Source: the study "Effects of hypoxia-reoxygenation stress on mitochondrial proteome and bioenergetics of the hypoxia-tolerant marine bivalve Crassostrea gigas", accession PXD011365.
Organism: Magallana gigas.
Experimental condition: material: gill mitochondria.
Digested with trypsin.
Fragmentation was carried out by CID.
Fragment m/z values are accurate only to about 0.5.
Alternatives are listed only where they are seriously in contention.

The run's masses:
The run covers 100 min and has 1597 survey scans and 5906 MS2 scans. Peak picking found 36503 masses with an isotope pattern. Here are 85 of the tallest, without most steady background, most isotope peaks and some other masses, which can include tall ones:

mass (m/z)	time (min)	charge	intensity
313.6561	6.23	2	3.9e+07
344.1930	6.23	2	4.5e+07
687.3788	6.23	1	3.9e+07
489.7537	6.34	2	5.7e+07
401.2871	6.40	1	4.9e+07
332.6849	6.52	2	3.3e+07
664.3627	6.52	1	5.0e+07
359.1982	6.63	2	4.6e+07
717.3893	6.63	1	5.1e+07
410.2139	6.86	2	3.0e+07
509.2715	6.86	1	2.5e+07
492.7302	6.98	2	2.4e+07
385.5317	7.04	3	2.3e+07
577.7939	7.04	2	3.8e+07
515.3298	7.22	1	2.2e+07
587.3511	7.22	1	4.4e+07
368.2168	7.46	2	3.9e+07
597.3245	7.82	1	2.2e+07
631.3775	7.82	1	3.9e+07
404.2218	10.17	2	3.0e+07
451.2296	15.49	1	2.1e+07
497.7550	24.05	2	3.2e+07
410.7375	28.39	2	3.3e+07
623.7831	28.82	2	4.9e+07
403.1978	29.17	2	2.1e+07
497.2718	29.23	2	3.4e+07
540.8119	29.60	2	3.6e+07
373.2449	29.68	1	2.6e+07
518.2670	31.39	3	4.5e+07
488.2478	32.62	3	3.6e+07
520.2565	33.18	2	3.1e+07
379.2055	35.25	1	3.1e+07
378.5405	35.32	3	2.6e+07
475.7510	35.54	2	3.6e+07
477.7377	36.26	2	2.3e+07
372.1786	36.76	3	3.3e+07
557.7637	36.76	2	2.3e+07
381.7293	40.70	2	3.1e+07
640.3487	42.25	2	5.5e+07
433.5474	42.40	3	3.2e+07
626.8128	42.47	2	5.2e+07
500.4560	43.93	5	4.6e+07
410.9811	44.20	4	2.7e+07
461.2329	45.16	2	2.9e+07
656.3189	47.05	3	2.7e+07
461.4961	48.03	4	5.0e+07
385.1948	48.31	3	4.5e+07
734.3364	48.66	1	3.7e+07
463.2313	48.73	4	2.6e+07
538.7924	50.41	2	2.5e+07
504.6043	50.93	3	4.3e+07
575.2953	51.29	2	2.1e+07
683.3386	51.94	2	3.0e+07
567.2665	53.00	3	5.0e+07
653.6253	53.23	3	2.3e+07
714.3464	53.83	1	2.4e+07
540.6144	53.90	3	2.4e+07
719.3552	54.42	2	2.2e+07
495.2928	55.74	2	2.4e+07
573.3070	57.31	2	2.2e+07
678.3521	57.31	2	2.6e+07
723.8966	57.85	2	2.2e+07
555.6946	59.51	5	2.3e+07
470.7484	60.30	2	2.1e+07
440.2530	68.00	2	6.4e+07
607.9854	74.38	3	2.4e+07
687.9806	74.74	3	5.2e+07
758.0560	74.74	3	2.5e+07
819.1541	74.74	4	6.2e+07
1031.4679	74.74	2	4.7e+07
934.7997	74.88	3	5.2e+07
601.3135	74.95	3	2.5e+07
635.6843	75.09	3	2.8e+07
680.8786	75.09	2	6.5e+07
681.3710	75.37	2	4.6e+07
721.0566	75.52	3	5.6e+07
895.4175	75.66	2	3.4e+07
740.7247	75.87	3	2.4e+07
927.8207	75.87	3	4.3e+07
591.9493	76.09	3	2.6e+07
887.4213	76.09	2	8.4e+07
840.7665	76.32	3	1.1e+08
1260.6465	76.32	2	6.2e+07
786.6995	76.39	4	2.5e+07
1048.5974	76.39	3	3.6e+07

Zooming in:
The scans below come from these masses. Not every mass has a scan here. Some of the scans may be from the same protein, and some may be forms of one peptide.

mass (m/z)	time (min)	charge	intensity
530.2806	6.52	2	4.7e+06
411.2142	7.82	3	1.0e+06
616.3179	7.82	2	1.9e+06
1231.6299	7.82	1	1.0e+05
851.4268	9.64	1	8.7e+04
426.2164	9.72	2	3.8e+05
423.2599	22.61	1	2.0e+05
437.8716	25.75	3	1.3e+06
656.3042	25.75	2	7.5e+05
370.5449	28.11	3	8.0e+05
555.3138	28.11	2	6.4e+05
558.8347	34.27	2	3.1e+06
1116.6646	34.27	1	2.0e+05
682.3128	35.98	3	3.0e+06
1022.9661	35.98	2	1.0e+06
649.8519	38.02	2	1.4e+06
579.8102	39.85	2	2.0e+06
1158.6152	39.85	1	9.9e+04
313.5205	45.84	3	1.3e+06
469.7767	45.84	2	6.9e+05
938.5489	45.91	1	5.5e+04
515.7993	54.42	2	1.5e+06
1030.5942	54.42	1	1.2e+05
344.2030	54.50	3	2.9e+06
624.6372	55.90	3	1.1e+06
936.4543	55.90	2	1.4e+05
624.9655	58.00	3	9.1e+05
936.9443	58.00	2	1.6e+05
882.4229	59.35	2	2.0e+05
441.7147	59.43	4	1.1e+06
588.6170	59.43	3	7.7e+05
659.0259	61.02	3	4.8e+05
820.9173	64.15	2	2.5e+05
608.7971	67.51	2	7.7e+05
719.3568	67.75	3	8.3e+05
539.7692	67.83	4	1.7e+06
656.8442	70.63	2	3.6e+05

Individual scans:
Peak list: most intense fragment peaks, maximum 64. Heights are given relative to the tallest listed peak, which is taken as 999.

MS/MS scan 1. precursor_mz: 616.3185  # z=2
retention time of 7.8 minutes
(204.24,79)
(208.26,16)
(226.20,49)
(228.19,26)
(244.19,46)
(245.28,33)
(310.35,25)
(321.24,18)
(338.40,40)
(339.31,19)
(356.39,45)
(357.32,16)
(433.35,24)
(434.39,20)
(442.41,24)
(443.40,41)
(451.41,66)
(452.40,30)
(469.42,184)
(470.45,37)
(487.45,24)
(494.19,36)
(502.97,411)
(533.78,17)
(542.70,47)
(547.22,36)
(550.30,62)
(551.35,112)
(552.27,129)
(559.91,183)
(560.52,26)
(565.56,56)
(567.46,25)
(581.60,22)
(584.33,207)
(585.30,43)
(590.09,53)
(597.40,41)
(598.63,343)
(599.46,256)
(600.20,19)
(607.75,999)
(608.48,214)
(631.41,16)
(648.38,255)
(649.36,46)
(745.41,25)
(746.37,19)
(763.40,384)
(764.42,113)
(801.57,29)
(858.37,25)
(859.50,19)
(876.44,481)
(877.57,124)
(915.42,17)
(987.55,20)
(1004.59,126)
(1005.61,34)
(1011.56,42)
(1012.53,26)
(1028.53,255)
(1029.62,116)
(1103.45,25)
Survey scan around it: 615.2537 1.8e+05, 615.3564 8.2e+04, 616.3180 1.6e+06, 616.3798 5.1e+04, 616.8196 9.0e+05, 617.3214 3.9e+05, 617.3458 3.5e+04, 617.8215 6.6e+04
Proposed sequence: INKLDTNNDGK
Conf.: high
Ions assigned: y2 (204.24); y4 (433.35); y5 (547.22); y6 (648.38); y7 (763.40); y8 (876.44); y9 (1004.59); y9^2 (502.97); y10^2 (559.91); b2 (228.19); b3 (356.39); b4 (469.42); b5 (584.33); b9 (1028.53); y7-H2O (745.41); y8-H2O (858.37); y9-NH3 (987.55); b3-H2O (338.40); b4-H2O (451.41); b5-NH3 (567.46); b9-NH3 (1011.56); precursor-H2O^2 (607.75); b3+i (357.32); b4+i (470.45); b5+i (585.30); y6+i (649.36); y7+i (764.42); y8+i (877.57); y9+i (1005.61); b9-NH3+i (1012.53); b9+i (1029.62)

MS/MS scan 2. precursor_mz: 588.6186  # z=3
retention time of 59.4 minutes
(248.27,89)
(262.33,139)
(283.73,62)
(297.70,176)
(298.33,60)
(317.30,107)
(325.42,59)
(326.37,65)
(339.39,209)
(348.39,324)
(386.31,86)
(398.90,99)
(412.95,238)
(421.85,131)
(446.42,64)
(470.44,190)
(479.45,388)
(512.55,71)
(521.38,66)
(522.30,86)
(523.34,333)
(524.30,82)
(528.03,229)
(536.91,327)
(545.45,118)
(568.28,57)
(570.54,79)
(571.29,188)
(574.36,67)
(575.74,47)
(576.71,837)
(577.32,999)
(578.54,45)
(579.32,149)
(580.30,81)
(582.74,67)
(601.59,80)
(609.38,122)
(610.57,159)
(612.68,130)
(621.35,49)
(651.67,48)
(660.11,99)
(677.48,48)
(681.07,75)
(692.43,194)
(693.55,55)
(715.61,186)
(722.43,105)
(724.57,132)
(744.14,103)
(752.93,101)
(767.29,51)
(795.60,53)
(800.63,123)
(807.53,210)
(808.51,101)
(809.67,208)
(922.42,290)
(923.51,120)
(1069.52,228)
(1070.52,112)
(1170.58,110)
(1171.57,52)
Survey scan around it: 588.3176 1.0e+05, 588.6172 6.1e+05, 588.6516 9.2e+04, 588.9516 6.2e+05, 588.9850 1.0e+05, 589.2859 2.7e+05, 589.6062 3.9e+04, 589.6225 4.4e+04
Proposed sequence: NRDHATFDDFVEGLK
Conf.: high
Ions assigned: y3 (317.30); y4 (446.42); y5 (545.45); y6 (692.43); y7 (807.53); y8 (922.42); y9 (1069.52); y10 (1170.58); y11^2 (621.35); b3 (386.31); b4 (523.34); b4^2 (262.33); b5^2 (297.70); b6^2 (348.39); b7^2 (421.85); b8^2 (479.45); b9^2 (536.91); b10^2 (610.57); b11^2 (660.11); b12^2 (724.57); b13^2 (752.93); b14^2 (809.67); y12-H2O^2 (681.07); b6-H2O (677.48); b7-H2O^2 (412.95); b8-H2O^2 (470.44); b14-H2O^2 (800.63); precursor-H2O^3 (582.74); b4+i (524.30); y6+i (693.55); y7+i (808.51); y8+i (923.51); y9+i (1070.52); y10+i (1171.57)

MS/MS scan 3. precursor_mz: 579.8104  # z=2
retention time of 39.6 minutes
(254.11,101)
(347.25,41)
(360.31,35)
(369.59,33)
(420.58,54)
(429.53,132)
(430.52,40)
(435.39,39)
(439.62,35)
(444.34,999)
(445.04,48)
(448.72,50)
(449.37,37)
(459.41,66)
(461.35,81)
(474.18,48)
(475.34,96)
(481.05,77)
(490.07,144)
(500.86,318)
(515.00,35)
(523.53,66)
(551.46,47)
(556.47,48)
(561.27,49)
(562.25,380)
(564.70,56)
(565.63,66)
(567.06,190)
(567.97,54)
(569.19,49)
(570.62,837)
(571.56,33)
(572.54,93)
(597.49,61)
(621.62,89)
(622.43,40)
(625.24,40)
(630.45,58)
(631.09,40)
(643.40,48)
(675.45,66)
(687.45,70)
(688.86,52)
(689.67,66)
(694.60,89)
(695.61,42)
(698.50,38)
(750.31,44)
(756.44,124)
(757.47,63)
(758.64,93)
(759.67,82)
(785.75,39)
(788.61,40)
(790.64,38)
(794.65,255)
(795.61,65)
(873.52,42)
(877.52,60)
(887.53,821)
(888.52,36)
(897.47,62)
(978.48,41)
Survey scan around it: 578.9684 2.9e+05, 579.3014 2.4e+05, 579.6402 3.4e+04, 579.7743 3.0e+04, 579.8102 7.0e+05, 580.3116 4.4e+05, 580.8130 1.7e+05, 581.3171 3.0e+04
Proposed sequence: GTLPDITTANR
Conf.: high
Ions assigned: y3 (360.31); y4 (461.35); y5 (562.25); y6 (675.45); y8 (887.53); y8^2 (444.34); y9^2 (500.86); b6 (597.49); b7 (698.50); b3-H2O (254.11); precursor-H2O^2 (570.62); y8+i (888.52)

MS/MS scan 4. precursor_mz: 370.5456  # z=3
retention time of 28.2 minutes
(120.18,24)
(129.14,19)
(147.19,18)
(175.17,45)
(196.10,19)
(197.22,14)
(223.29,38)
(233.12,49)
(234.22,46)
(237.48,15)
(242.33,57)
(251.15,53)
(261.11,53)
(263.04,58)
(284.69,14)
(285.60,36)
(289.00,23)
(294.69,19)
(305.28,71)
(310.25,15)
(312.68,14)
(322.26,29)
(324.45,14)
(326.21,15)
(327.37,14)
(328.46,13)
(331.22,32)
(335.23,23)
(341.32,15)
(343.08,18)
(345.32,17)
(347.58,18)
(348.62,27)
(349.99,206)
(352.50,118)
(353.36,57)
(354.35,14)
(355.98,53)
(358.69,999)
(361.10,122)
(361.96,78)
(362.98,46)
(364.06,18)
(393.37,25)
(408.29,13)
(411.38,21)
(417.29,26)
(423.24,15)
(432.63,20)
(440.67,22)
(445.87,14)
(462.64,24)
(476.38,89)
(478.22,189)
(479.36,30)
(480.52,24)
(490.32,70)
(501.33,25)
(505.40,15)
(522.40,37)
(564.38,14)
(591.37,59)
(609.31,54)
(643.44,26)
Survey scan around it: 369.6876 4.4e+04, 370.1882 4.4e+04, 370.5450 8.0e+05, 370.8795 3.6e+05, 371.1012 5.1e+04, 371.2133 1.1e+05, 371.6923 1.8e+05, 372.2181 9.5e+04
Proposed sequence: GKLTTSEFVK
Conf.: high
Ions assigned: y3 (393.37); y4 (522.40); y5 (609.31); y5^2 (305.28); b5 (501.33); b7^2 (358.69); b7-H2O^2 (349.99); imm(F) (120.18)

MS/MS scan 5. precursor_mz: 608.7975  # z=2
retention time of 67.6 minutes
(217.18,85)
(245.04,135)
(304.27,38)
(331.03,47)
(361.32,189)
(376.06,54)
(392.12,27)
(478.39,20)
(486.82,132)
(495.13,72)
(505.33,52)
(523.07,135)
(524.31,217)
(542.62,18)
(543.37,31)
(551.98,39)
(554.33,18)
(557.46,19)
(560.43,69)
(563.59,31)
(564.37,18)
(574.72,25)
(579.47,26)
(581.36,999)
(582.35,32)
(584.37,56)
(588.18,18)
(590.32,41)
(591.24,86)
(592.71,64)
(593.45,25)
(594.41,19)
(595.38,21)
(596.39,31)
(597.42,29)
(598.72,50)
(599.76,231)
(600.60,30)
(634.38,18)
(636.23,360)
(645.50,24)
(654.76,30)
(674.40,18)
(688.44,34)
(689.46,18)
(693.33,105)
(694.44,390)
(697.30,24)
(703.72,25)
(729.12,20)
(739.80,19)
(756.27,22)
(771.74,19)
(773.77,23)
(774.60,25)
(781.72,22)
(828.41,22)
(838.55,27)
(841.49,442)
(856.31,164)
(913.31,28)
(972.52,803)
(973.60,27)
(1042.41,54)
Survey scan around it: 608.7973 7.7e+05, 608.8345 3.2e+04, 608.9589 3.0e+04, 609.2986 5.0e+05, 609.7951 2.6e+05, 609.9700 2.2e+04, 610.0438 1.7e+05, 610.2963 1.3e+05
Proposed sequence: LMMFLGYGER
Conf.: high
Ions assigned: y2 (304.27); y3 (361.32); y4 (524.31); y5 (581.36); y6 (694.44); y7 (841.49); y8 (972.52); y8^2 (486.82); b2 (245.04); b3 (376.06); b4 (523.07); b5 (636.23); b6 (693.33); b7 (856.31); b8 (913.31); b9 (1042.41); b4-H2O (505.33); a2 (217.18); a4 (495.13); a7 (828.41); precursor-H2O^2 (599.76); y5+i (582.35); y8+i (973.60)

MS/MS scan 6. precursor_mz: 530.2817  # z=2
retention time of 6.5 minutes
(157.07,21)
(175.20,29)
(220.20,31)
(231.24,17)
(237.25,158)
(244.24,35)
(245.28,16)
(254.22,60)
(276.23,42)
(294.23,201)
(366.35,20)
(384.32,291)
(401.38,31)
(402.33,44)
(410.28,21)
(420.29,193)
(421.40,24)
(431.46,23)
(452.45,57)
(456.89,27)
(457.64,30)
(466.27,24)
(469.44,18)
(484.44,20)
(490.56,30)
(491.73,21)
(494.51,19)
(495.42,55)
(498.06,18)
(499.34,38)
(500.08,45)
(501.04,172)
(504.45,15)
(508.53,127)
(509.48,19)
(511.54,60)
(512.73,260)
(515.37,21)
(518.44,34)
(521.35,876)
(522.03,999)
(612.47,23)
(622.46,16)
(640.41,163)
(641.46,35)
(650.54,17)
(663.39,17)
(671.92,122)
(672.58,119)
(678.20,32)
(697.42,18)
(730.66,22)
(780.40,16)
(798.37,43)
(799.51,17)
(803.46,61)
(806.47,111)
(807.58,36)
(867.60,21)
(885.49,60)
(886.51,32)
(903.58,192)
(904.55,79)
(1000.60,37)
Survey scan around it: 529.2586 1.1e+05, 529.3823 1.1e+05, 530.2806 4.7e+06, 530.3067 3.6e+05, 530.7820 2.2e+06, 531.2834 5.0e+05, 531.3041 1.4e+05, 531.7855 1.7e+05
Proposed sequence: RPGVTEGTSR
Conf.: high
Ions assigned: y1 (175.20); y4 (420.29); y8 (806.47); y9 (903.58); y9^2 (452.45); b2 (254.22); b4 (410.28); b6 (640.41); b7 (697.42); b8 (798.37); y1-H2O (157.07); y2-H2O (244.24); y4-H2O (402.33); b2-NH3 (237.25); b3-NH3 (294.23); b9-H2O (867.60); precursor-H2O^2 (521.35); y4+i (421.40); b6+i (641.46); b8+i (799.51); y8+i (807.58); y9+i (904.55)

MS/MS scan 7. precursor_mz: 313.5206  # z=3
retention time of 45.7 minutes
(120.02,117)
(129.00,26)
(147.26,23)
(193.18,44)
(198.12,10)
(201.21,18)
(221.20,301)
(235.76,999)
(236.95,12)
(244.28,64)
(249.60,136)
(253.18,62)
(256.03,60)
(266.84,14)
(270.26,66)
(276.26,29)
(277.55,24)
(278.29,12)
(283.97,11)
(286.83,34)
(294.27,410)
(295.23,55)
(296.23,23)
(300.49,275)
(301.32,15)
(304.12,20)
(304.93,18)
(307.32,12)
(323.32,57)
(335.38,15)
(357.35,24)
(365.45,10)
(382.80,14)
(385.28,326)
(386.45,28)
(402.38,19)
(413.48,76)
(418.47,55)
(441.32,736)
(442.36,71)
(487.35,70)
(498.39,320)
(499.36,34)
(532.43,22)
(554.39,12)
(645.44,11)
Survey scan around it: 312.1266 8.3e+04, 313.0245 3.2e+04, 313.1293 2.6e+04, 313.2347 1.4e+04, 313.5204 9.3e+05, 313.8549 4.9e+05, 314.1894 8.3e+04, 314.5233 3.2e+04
Proposed sequence: LRDIFFK
Conf.: high
Ions assigned: y1 (147.26); y2 (294.27); y3 (441.32); y3^2 (221.20); y4 (554.39); y6^2 (413.48); b2 (270.26); b3 (385.28); b3^2 (193.18); b4 (498.39); b4^2 (249.60); b5 (645.44); b5^2 (323.32); b2-NH3 (253.18); a3 (357.35); imm(F) (120.02); b3+i (386.45); y3+i (442.36); b4+i (499.36)

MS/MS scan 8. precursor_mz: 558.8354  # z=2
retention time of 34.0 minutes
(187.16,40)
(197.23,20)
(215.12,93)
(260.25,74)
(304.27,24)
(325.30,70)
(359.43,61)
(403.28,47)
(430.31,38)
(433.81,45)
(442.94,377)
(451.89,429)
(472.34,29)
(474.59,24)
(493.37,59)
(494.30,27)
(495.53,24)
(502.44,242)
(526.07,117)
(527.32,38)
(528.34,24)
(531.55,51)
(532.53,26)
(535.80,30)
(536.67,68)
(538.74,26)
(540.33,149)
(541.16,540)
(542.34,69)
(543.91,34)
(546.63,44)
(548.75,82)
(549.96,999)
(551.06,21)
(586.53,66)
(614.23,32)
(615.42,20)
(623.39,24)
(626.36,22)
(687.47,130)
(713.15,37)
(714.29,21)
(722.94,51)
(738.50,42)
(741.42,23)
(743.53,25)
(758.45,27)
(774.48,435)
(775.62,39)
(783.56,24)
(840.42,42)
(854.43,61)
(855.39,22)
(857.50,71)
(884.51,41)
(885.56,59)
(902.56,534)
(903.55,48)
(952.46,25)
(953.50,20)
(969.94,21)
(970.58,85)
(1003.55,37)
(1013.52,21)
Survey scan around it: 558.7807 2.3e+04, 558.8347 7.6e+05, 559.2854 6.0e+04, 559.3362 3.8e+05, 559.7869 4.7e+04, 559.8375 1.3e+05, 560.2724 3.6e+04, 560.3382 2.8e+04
Proposed sequence: ITQSTNLVLK
Conf.: high
Ions assigned: y2 (260.25); y3 (359.43); y4 (472.34); y6 (687.47); y7 (774.48); y8 (902.56); y8^2 (451.89); y9 (1003.55); y9^2 (502.44); b2 (215.12); b4 (430.31); b7 (758.45); b8 (857.50); b9 (970.58); y8-H2O (884.51); y8-NH3 (885.56); y8-H2O^2 (442.94); b2-H2O (197.23); b3-H2O (325.30); b7-NH3 (741.42); b8-NH3 (840.42); a2 (187.16); precursor-H2O^2 (549.96); y7+i (775.62); y8+i (903.55)

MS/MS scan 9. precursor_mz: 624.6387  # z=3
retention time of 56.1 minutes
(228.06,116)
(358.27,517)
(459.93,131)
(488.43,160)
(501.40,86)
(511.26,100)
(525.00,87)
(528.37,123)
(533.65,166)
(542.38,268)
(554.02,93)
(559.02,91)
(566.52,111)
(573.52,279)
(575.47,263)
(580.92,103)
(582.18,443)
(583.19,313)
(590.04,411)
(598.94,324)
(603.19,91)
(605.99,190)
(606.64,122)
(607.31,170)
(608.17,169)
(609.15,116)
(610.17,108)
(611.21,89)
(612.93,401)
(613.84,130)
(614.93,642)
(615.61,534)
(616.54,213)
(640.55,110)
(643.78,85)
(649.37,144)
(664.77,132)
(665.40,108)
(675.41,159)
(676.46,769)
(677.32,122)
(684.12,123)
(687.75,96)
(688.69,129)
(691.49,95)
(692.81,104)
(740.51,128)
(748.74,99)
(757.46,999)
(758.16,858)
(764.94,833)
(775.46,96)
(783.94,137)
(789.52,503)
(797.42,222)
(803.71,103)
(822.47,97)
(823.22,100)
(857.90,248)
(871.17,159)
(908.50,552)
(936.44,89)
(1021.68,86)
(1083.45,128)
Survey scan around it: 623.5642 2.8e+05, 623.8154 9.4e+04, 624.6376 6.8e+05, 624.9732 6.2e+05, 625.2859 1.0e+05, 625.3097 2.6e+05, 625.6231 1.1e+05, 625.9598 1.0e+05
Proposed sequence: MFDKDQNGFITSAELR
Conf.: high
Ions assigned: y4 (488.43); y5 (575.47); y6 (676.46); y7 (789.52); y14^2 (797.42); y15^2 (871.17); b8 (936.44); b9 (1083.45); b9^2 (542.38); b10^2 (598.94); b11^2 (649.37); b12^2 (692.81); b10-H2O^2 (590.04); b11-H2O^2 (640.55); b8-H2O^2 or y8-H2O^2 (459.93); y6+i (677.32)

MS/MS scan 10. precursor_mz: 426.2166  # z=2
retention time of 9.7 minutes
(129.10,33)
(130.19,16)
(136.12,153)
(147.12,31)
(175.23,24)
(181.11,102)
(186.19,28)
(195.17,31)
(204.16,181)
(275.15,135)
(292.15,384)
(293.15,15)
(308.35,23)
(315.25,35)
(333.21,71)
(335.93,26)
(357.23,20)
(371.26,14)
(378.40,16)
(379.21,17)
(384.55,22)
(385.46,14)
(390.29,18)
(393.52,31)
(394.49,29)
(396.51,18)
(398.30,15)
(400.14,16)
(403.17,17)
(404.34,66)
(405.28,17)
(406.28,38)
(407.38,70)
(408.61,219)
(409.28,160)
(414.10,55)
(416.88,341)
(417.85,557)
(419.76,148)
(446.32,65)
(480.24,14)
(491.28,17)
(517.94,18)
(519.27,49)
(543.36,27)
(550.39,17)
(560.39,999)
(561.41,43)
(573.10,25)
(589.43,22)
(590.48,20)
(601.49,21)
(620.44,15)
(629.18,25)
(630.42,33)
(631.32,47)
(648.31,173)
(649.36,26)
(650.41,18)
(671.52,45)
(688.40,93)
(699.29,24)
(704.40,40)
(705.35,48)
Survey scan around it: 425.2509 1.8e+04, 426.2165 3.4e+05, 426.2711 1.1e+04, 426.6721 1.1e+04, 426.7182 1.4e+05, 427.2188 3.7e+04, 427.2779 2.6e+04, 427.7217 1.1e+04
Proposed sequence: YQNIEGK
Conf.: high
Ions assigned: y1 (147.12); y2 (204.16); y3 (333.21); y4 (446.32); y5 (560.39); y6 (688.40); b2 (292.15); b3 (406.28); b4 (519.27); b5 (648.31); b6 (705.35); y1-H2O (129.10); y2-H2O (186.19); y3-H2O (315.25); y5-NH3 (543.36); b2-NH3 (275.15); b5-NH3 (631.32); precursor-H2O^2 (416.88); y5+i (561.41); b5+i (649.36)

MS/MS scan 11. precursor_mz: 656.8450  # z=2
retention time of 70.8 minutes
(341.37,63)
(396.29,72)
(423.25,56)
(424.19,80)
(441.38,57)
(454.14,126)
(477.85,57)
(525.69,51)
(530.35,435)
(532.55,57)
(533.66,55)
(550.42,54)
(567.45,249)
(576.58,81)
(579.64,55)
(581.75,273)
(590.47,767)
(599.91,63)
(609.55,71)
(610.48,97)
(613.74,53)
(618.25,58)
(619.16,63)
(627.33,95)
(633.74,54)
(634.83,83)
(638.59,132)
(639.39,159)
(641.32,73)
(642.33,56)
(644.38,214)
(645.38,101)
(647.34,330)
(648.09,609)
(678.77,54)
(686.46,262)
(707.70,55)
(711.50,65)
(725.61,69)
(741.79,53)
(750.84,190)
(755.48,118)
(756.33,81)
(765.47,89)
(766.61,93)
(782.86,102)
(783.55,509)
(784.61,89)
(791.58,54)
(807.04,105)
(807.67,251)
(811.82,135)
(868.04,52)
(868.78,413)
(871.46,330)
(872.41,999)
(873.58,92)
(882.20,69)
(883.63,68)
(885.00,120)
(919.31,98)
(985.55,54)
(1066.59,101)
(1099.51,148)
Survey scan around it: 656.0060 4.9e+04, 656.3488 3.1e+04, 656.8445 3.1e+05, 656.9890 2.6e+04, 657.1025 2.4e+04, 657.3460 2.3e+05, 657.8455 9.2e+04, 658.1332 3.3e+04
Proposed sequence: VNGGIWRPWLD
Conf.: high
Ions assigned: y4 (530.35); y5 (686.46); y6 (872.41); y7 (985.55); y9 (1099.51); y9^2 (550.42); b5 (441.38); b6 (627.33); b7 (783.55); b9 (1066.59); b10^2 (590.47); b5-H2O (423.25); b5-NH3 (424.19); b6-NH3 (610.48); b7-H2O (765.47); a7 (755.48); precursor-H2O^2 (648.09); b7+i (784.61); y6+i (873.58)

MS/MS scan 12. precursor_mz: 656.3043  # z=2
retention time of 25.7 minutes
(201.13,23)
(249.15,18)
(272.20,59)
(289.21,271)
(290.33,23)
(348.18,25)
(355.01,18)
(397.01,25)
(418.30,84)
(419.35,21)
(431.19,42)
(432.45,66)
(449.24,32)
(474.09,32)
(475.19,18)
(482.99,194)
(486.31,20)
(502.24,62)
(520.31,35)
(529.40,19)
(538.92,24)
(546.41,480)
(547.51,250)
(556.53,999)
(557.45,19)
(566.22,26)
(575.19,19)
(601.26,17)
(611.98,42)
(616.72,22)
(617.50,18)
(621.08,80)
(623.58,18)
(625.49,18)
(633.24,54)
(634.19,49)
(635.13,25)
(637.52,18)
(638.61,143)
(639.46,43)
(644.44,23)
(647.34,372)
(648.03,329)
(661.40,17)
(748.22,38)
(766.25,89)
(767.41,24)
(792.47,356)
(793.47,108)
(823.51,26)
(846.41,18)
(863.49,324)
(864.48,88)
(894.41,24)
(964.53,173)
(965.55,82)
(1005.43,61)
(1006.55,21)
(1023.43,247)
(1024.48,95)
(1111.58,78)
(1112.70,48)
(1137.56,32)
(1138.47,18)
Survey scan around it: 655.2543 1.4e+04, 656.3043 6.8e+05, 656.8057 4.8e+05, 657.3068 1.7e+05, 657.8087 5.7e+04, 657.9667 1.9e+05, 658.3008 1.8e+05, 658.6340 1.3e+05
Proposed sequence: AEFTAMDKENR
Conf.: high
Ions assigned: y2 (289.21); y3 (418.30); y4 (546.41); y6 (792.47); y6^2 (397.01); y7 (863.49); y7^2 (432.45); y8 (964.53); y8^2 (482.99); y9 (1111.58); y9^2 (556.53); y10^2 (621.08); b2 (201.13); b3 (348.18); b4 (449.24); b5 (520.31); b7 (766.25); b8 (894.41); b9 (1023.43); b10 (1137.56); y2-NH3 (272.20); y5-NH3 (644.44); b4-H2O (431.19); b5-H2O (502.24); b9-H2O (1005.43); precursor-H2O^2 (647.34); y3+i (419.35); b7+i (767.41); y6+i (793.47); y7+i (864.48); y8+i (965.55); b9+i (1024.48); y9+i (1112.70); b10+i (1138.47)

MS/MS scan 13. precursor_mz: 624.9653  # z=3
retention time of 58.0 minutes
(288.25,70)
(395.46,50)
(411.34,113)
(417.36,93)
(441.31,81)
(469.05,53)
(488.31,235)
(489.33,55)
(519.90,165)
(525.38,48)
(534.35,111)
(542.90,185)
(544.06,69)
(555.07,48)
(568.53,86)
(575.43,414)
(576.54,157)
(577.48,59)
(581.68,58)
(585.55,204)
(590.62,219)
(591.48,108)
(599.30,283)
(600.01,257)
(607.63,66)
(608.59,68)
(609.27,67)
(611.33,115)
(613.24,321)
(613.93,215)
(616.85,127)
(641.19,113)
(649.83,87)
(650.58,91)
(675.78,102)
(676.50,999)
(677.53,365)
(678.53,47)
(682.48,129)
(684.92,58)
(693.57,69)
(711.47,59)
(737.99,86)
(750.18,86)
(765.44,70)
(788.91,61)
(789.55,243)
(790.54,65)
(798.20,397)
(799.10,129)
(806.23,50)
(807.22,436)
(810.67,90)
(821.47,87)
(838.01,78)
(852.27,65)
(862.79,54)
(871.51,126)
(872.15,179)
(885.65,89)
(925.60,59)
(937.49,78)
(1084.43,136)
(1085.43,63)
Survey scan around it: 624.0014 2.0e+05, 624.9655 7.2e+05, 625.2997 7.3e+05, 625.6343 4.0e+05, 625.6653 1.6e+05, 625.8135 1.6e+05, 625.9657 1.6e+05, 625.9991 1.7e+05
Against scan 9, the neutral mass is about 0.98 Da heavier. Recurring here: that scan's b10^2, b11^2, y4, y5, y7 and y15^2.
Proposed sequence: MFDKDQN(deam)GFITSAELR
Conf.: fairly high
Ions assigned: y3 (417.36); y4 (488.31); y5 (575.43); y7 (789.55); y7^2 (395.46); y10^2 (555.07); y14^2 (798.20); y15^2 (871.51); b6 (765.44); b8 (937.49); b9 (1084.43); b9^2 (542.90); b10^2 (599.30); b11^2 (649.83); b12^2 (693.57); y6 or y12^2 (676.50); y4+i (489.33); y5+i (576.54); y7+i (790.54); b9+i (1085.43)

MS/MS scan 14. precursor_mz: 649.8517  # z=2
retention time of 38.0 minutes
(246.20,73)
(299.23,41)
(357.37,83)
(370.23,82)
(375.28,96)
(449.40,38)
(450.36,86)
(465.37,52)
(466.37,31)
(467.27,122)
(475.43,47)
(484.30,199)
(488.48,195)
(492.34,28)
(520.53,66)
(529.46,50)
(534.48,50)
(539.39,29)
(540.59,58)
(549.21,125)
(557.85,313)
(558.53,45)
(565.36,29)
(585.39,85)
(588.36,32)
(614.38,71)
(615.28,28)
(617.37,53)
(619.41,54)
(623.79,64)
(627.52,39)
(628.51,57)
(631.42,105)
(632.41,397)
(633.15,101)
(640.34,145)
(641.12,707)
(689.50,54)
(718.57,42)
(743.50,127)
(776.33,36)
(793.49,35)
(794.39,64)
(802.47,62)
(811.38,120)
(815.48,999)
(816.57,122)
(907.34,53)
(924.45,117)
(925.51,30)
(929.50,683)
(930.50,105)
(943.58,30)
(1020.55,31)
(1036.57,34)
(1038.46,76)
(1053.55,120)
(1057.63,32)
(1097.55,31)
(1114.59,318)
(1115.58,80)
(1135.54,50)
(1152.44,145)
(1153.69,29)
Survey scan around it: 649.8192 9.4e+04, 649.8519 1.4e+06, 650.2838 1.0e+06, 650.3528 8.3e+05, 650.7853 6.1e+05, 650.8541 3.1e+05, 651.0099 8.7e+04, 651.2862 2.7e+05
Proposed sequence: ALGQNPTEIEVK
Conf.: high
Ions assigned: y2 (246.20); y3 (375.28); y4 (488.48); y5 (617.37); y7 (815.48); y8 (929.50); y8^2 (465.37); y9 (1057.63); y9^2 (529.46); y10 (1114.59); y10^2 (557.85); y11^2 (614.38); b4 (370.23); b5 (484.30); b8 (811.38); b9 (924.45); b10 (1053.55); y10-NH3 (1097.55); b5-NH3 (467.27); b8-H2O (793.49); b8-NH3 (794.39); b10-NH3 (1036.57); b11-NH3 (1135.54); precursor-H2O^2 (641.12); y7+i (816.57); b9+i (925.51); y8+i (930.50); y10+i (1115.58)

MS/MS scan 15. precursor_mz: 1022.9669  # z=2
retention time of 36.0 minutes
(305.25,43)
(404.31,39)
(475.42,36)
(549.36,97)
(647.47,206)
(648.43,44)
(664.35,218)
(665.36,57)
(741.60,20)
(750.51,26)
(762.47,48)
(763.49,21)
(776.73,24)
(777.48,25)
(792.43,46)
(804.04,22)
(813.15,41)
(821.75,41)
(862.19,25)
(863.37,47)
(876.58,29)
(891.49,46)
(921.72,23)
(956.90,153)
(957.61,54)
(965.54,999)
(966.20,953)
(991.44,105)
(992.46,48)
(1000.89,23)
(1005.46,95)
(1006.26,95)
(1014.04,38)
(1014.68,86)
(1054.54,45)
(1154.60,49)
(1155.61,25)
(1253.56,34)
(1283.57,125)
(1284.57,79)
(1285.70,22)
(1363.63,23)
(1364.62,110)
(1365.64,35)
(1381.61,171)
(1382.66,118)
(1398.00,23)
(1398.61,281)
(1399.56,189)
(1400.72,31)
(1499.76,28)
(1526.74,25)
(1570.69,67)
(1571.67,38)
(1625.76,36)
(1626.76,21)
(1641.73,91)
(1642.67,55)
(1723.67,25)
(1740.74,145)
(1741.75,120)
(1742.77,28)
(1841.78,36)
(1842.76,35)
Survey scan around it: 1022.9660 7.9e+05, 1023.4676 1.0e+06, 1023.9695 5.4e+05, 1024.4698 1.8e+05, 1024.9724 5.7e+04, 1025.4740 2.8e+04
Proposed sequence: DYRNDQAQYEDTAAVTGK
Conf.: high
Ions assigned: y3 (305.25); y4 (404.31); y5 (475.42); y7 (647.47); y8 (762.47); y9 (891.49); y10 (1054.54); y12 (1253.56); y17^2 (965.54); b4 (549.36); b5 (664.35); b6 (792.43); b7 (863.37); b8 (991.44); b9 (1154.60); b10 (1283.57); b11 (1398.61); b12 (1499.76); b13 (1570.69); b14 (1641.73); b15 (1740.74); b16 (1841.78); y13-H2O (1363.63); y13-NH3 (1364.62); b15-NH3 (1723.67); y13 or b11-NH3 (1381.61); precursor-H2O^2 (1014.04); y7+i (648.43); b5+i (665.36); y8+i (763.49); b8+i (992.46); b9+i (1155.61); b10+i (1284.57); y13-NH3+i (1365.64); b11+i (1399.56); b13+i (1571.67); b14+i (1642.67); b15+i (1741.75); b16+i (1842.76)

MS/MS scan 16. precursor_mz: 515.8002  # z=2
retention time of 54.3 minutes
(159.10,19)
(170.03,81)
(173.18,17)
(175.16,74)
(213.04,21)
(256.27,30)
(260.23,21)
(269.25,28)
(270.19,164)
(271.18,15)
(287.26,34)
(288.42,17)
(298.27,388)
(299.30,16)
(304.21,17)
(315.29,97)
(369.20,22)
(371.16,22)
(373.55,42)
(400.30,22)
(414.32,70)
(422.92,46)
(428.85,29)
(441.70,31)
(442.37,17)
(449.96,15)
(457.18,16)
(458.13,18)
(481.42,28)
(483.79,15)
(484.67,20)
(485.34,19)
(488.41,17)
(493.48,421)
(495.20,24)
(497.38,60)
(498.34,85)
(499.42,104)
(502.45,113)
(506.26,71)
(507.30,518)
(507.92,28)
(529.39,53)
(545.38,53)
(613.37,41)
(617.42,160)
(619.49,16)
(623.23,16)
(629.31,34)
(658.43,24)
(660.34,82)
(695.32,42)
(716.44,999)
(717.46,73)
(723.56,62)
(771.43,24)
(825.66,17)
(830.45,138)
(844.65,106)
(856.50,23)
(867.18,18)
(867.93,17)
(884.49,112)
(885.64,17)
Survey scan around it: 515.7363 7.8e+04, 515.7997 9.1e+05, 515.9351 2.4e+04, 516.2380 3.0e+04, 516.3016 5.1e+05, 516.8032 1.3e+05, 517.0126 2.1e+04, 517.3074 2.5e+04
Proposed sequence: WKVDELLK
Conf.: high
Ions assigned: y2 (260.23); y4 (502.45); y5 (617.42); y6 (716.44); y7 (844.65); y7^2 (422.92); b2 (315.29); b3 (414.32); b4 (529.39); b5 (658.43); b6 (771.43); b7 (884.49); b2-NH3 (298.27); a2 (287.26); y6+i (717.46); b7+i (885.64)

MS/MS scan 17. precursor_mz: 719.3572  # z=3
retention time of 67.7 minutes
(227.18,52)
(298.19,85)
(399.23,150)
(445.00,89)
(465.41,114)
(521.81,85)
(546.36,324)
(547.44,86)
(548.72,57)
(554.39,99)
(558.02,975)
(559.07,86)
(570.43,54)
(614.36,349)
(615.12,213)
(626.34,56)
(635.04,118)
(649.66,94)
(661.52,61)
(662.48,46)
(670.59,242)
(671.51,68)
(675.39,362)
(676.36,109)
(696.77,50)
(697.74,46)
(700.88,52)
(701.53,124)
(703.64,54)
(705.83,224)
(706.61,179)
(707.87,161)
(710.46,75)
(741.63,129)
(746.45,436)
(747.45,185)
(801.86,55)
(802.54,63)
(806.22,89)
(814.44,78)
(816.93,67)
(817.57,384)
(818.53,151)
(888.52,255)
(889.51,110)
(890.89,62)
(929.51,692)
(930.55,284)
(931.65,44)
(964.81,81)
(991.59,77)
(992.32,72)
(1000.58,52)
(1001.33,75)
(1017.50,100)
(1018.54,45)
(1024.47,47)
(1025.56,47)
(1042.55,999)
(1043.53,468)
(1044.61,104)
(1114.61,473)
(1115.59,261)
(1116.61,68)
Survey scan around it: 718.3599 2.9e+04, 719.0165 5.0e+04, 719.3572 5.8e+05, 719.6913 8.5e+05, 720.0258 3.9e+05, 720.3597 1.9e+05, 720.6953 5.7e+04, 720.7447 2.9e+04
Proposed sequence: RPNADFLDLPEAAAEFSHR
Conf.: high
Ions assigned: y3 (399.23); y4 (546.36); y5 (675.39); y6 (746.45); y7 (817.57); y8 (888.52); y8^2 (445.00); y9 (1017.50); y10 (1114.61); y10^2 (558.02); y11^2 (614.36); b5 (554.39); b6 (701.53); b7 (814.44); b8 (929.51); b8^2 (465.41); b9 (1042.55); b9^2 (521.81); b10^2 (570.43); b11^2 (635.04); b12^2 (670.59); b13^2 (705.83); b14^2 (741.63); b15^2 (806.22); y4+i (547.44); y5+i (676.36); y6+i (747.45); y7+i (818.53); y8+i (889.51); b8+i (930.55); y9+i (1018.54); b9+i (1043.53); y10+i (1115.59)

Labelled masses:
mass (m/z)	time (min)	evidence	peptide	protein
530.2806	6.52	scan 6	RPGVTEGTSR	EF-hand domain-containing protein (A0A8W8N9N8)
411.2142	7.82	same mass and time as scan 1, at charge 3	INKLDTNNDGK	EF-hand domain-containing protein (A0A8W8N9N8)
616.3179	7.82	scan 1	INKLDTNNDGK	EF-hand domain-containing protein (A0A8W8N9N8)
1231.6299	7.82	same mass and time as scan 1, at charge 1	INKLDTNNDGK	EF-hand domain-containing protein (A0A8W8N9N8)
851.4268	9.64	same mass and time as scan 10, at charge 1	YQNIEGK	EF-hand domain-containing protein (A0A8W8N9N8)
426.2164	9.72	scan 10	YQNIEGK	EF-hand domain-containing protein (A0A8W8N9N8)
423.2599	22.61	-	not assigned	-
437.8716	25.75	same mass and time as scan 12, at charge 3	AEFTAMDKENR	EF-hand domain-containing protein (A0A8W8N9N8)
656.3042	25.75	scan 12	AEFTAMDKENR	EF-hand domain-containing protein (A0A8W8N9N8)
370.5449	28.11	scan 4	GKLTTSEFVK	EF-hand domain-containing protein (A0A8W8N9N8)
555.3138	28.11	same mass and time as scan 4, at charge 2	GKLTTSEFVK	EF-hand domain-containing protein (A0A8W8N9N8)
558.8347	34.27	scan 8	ITQSTNLVLK	Neural/ectodermal development factor IMP-L2 (K1PWM6)
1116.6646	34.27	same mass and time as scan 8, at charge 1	ITQSTNLVLK	Neural/ectodermal development factor IMP-L2 (K1PWM6)
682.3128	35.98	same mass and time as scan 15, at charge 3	DYRNDQAQYEDTAAVTGK	Neural/ectodermal development factor IMP-L2 (K1PWM6)
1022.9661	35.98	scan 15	DYRNDQAQYEDTAAVTGK	Neural/ectodermal development factor IMP-L2 (K1PWM6)
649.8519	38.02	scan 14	ALGQNPTEIEVK	Sulfhydryl light chain (K1QK68)
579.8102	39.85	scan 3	GTLPDITTANR	Neural/ectodermal development factor IMP-L2 (K1PWM6)
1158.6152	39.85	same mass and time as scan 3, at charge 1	GTLPDITTANR	Neural/ectodermal development factor IMP-L2 (K1PWM6)
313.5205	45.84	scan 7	LRDIFFK	EF-hand domain-containing protein (A0A8W8N9N8)
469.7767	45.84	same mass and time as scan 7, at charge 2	LRDIFFK	EF-hand domain-containing protein (A0A8W8N9N8)
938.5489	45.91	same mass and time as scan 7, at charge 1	LRDIFFK	EF-hand domain-containing protein (A0A8W8N9N8)
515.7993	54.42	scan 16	WKVDELLK	EF-hand domain-containing protein (A0A8W8N9N8)
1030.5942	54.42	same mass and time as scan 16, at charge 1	WKVDELLK	EF-hand domain-containing protein (A0A8W8N9N8)
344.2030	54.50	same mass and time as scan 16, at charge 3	WKVDELLK	EF-hand domain-containing protein (A0A8W8N9N8)
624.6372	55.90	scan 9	MFDKDQNGFITSAELR	Sulfhydryl light chain (K1QK68)
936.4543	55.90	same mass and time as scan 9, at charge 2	MFDKDQNGFITSAELR	Sulfhydryl light chain (K1QK68)
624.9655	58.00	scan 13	MFDKDQN(deam)GFITSAELR	Sulfhydryl light chain (K1QK68)
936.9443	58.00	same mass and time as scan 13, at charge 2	MFDKDQN(deam)GFITSAELR	Sulfhydryl light chain (K1QK68)
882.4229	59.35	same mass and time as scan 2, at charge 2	NRDHATFDDFVEGLK	Sulfhydryl light chain (K1QK68)
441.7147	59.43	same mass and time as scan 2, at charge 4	NRDHATFDDFVEGLK	Sulfhydryl light chain (K1QK68)
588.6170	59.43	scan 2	NRDHATFDDFVEGLK	Sulfhydryl light chain (K1QK68)
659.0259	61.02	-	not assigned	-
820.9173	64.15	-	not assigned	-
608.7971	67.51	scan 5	LMMFLGYGER	EF-hand domain-containing protein (A0A8W8N9N8)
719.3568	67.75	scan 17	RPNADFLDLPEAAAEFSHR	Neural/ectodermal development factor IMP-L2 (K1PWM6)
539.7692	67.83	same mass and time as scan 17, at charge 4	RPNADFLDLPEAAAEFSHR	Neural/ectodermal development factor IMP-L2 (K1PWM6)
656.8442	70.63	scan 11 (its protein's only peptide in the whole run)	VNGGIWRPWLD	Sulfatase N-terminal domain-containing protein (A0A8W8NE92) (rests on one peptide)

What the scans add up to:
- Scans 1, 4, 5, 6, 7, 10, 12 and 16: 8 peptides of EF-hand domain-containing protein (A0A8W8N9N8, Magallana gigas). These scans cover residues 8-14, 42-80, 101-117 and 150-160 of its 178 residues.
- Scans 2, 9, 13 and 14: 3 peptides of Sulfhydryl light chain (CGI_10012156, K1QK68, Magallana gigas). These scans cover residues 60-71 and 98-128 of its 169 residues.
- Scans 3, 8, 15 and 17: 4 peptides of Neural/ectodermal development factor IMP-L2 (CGI_10012826, K1PWM6, Magallana gigas). These scans cover residues 40-50, 83-100 and 131-159 of its 282 residues.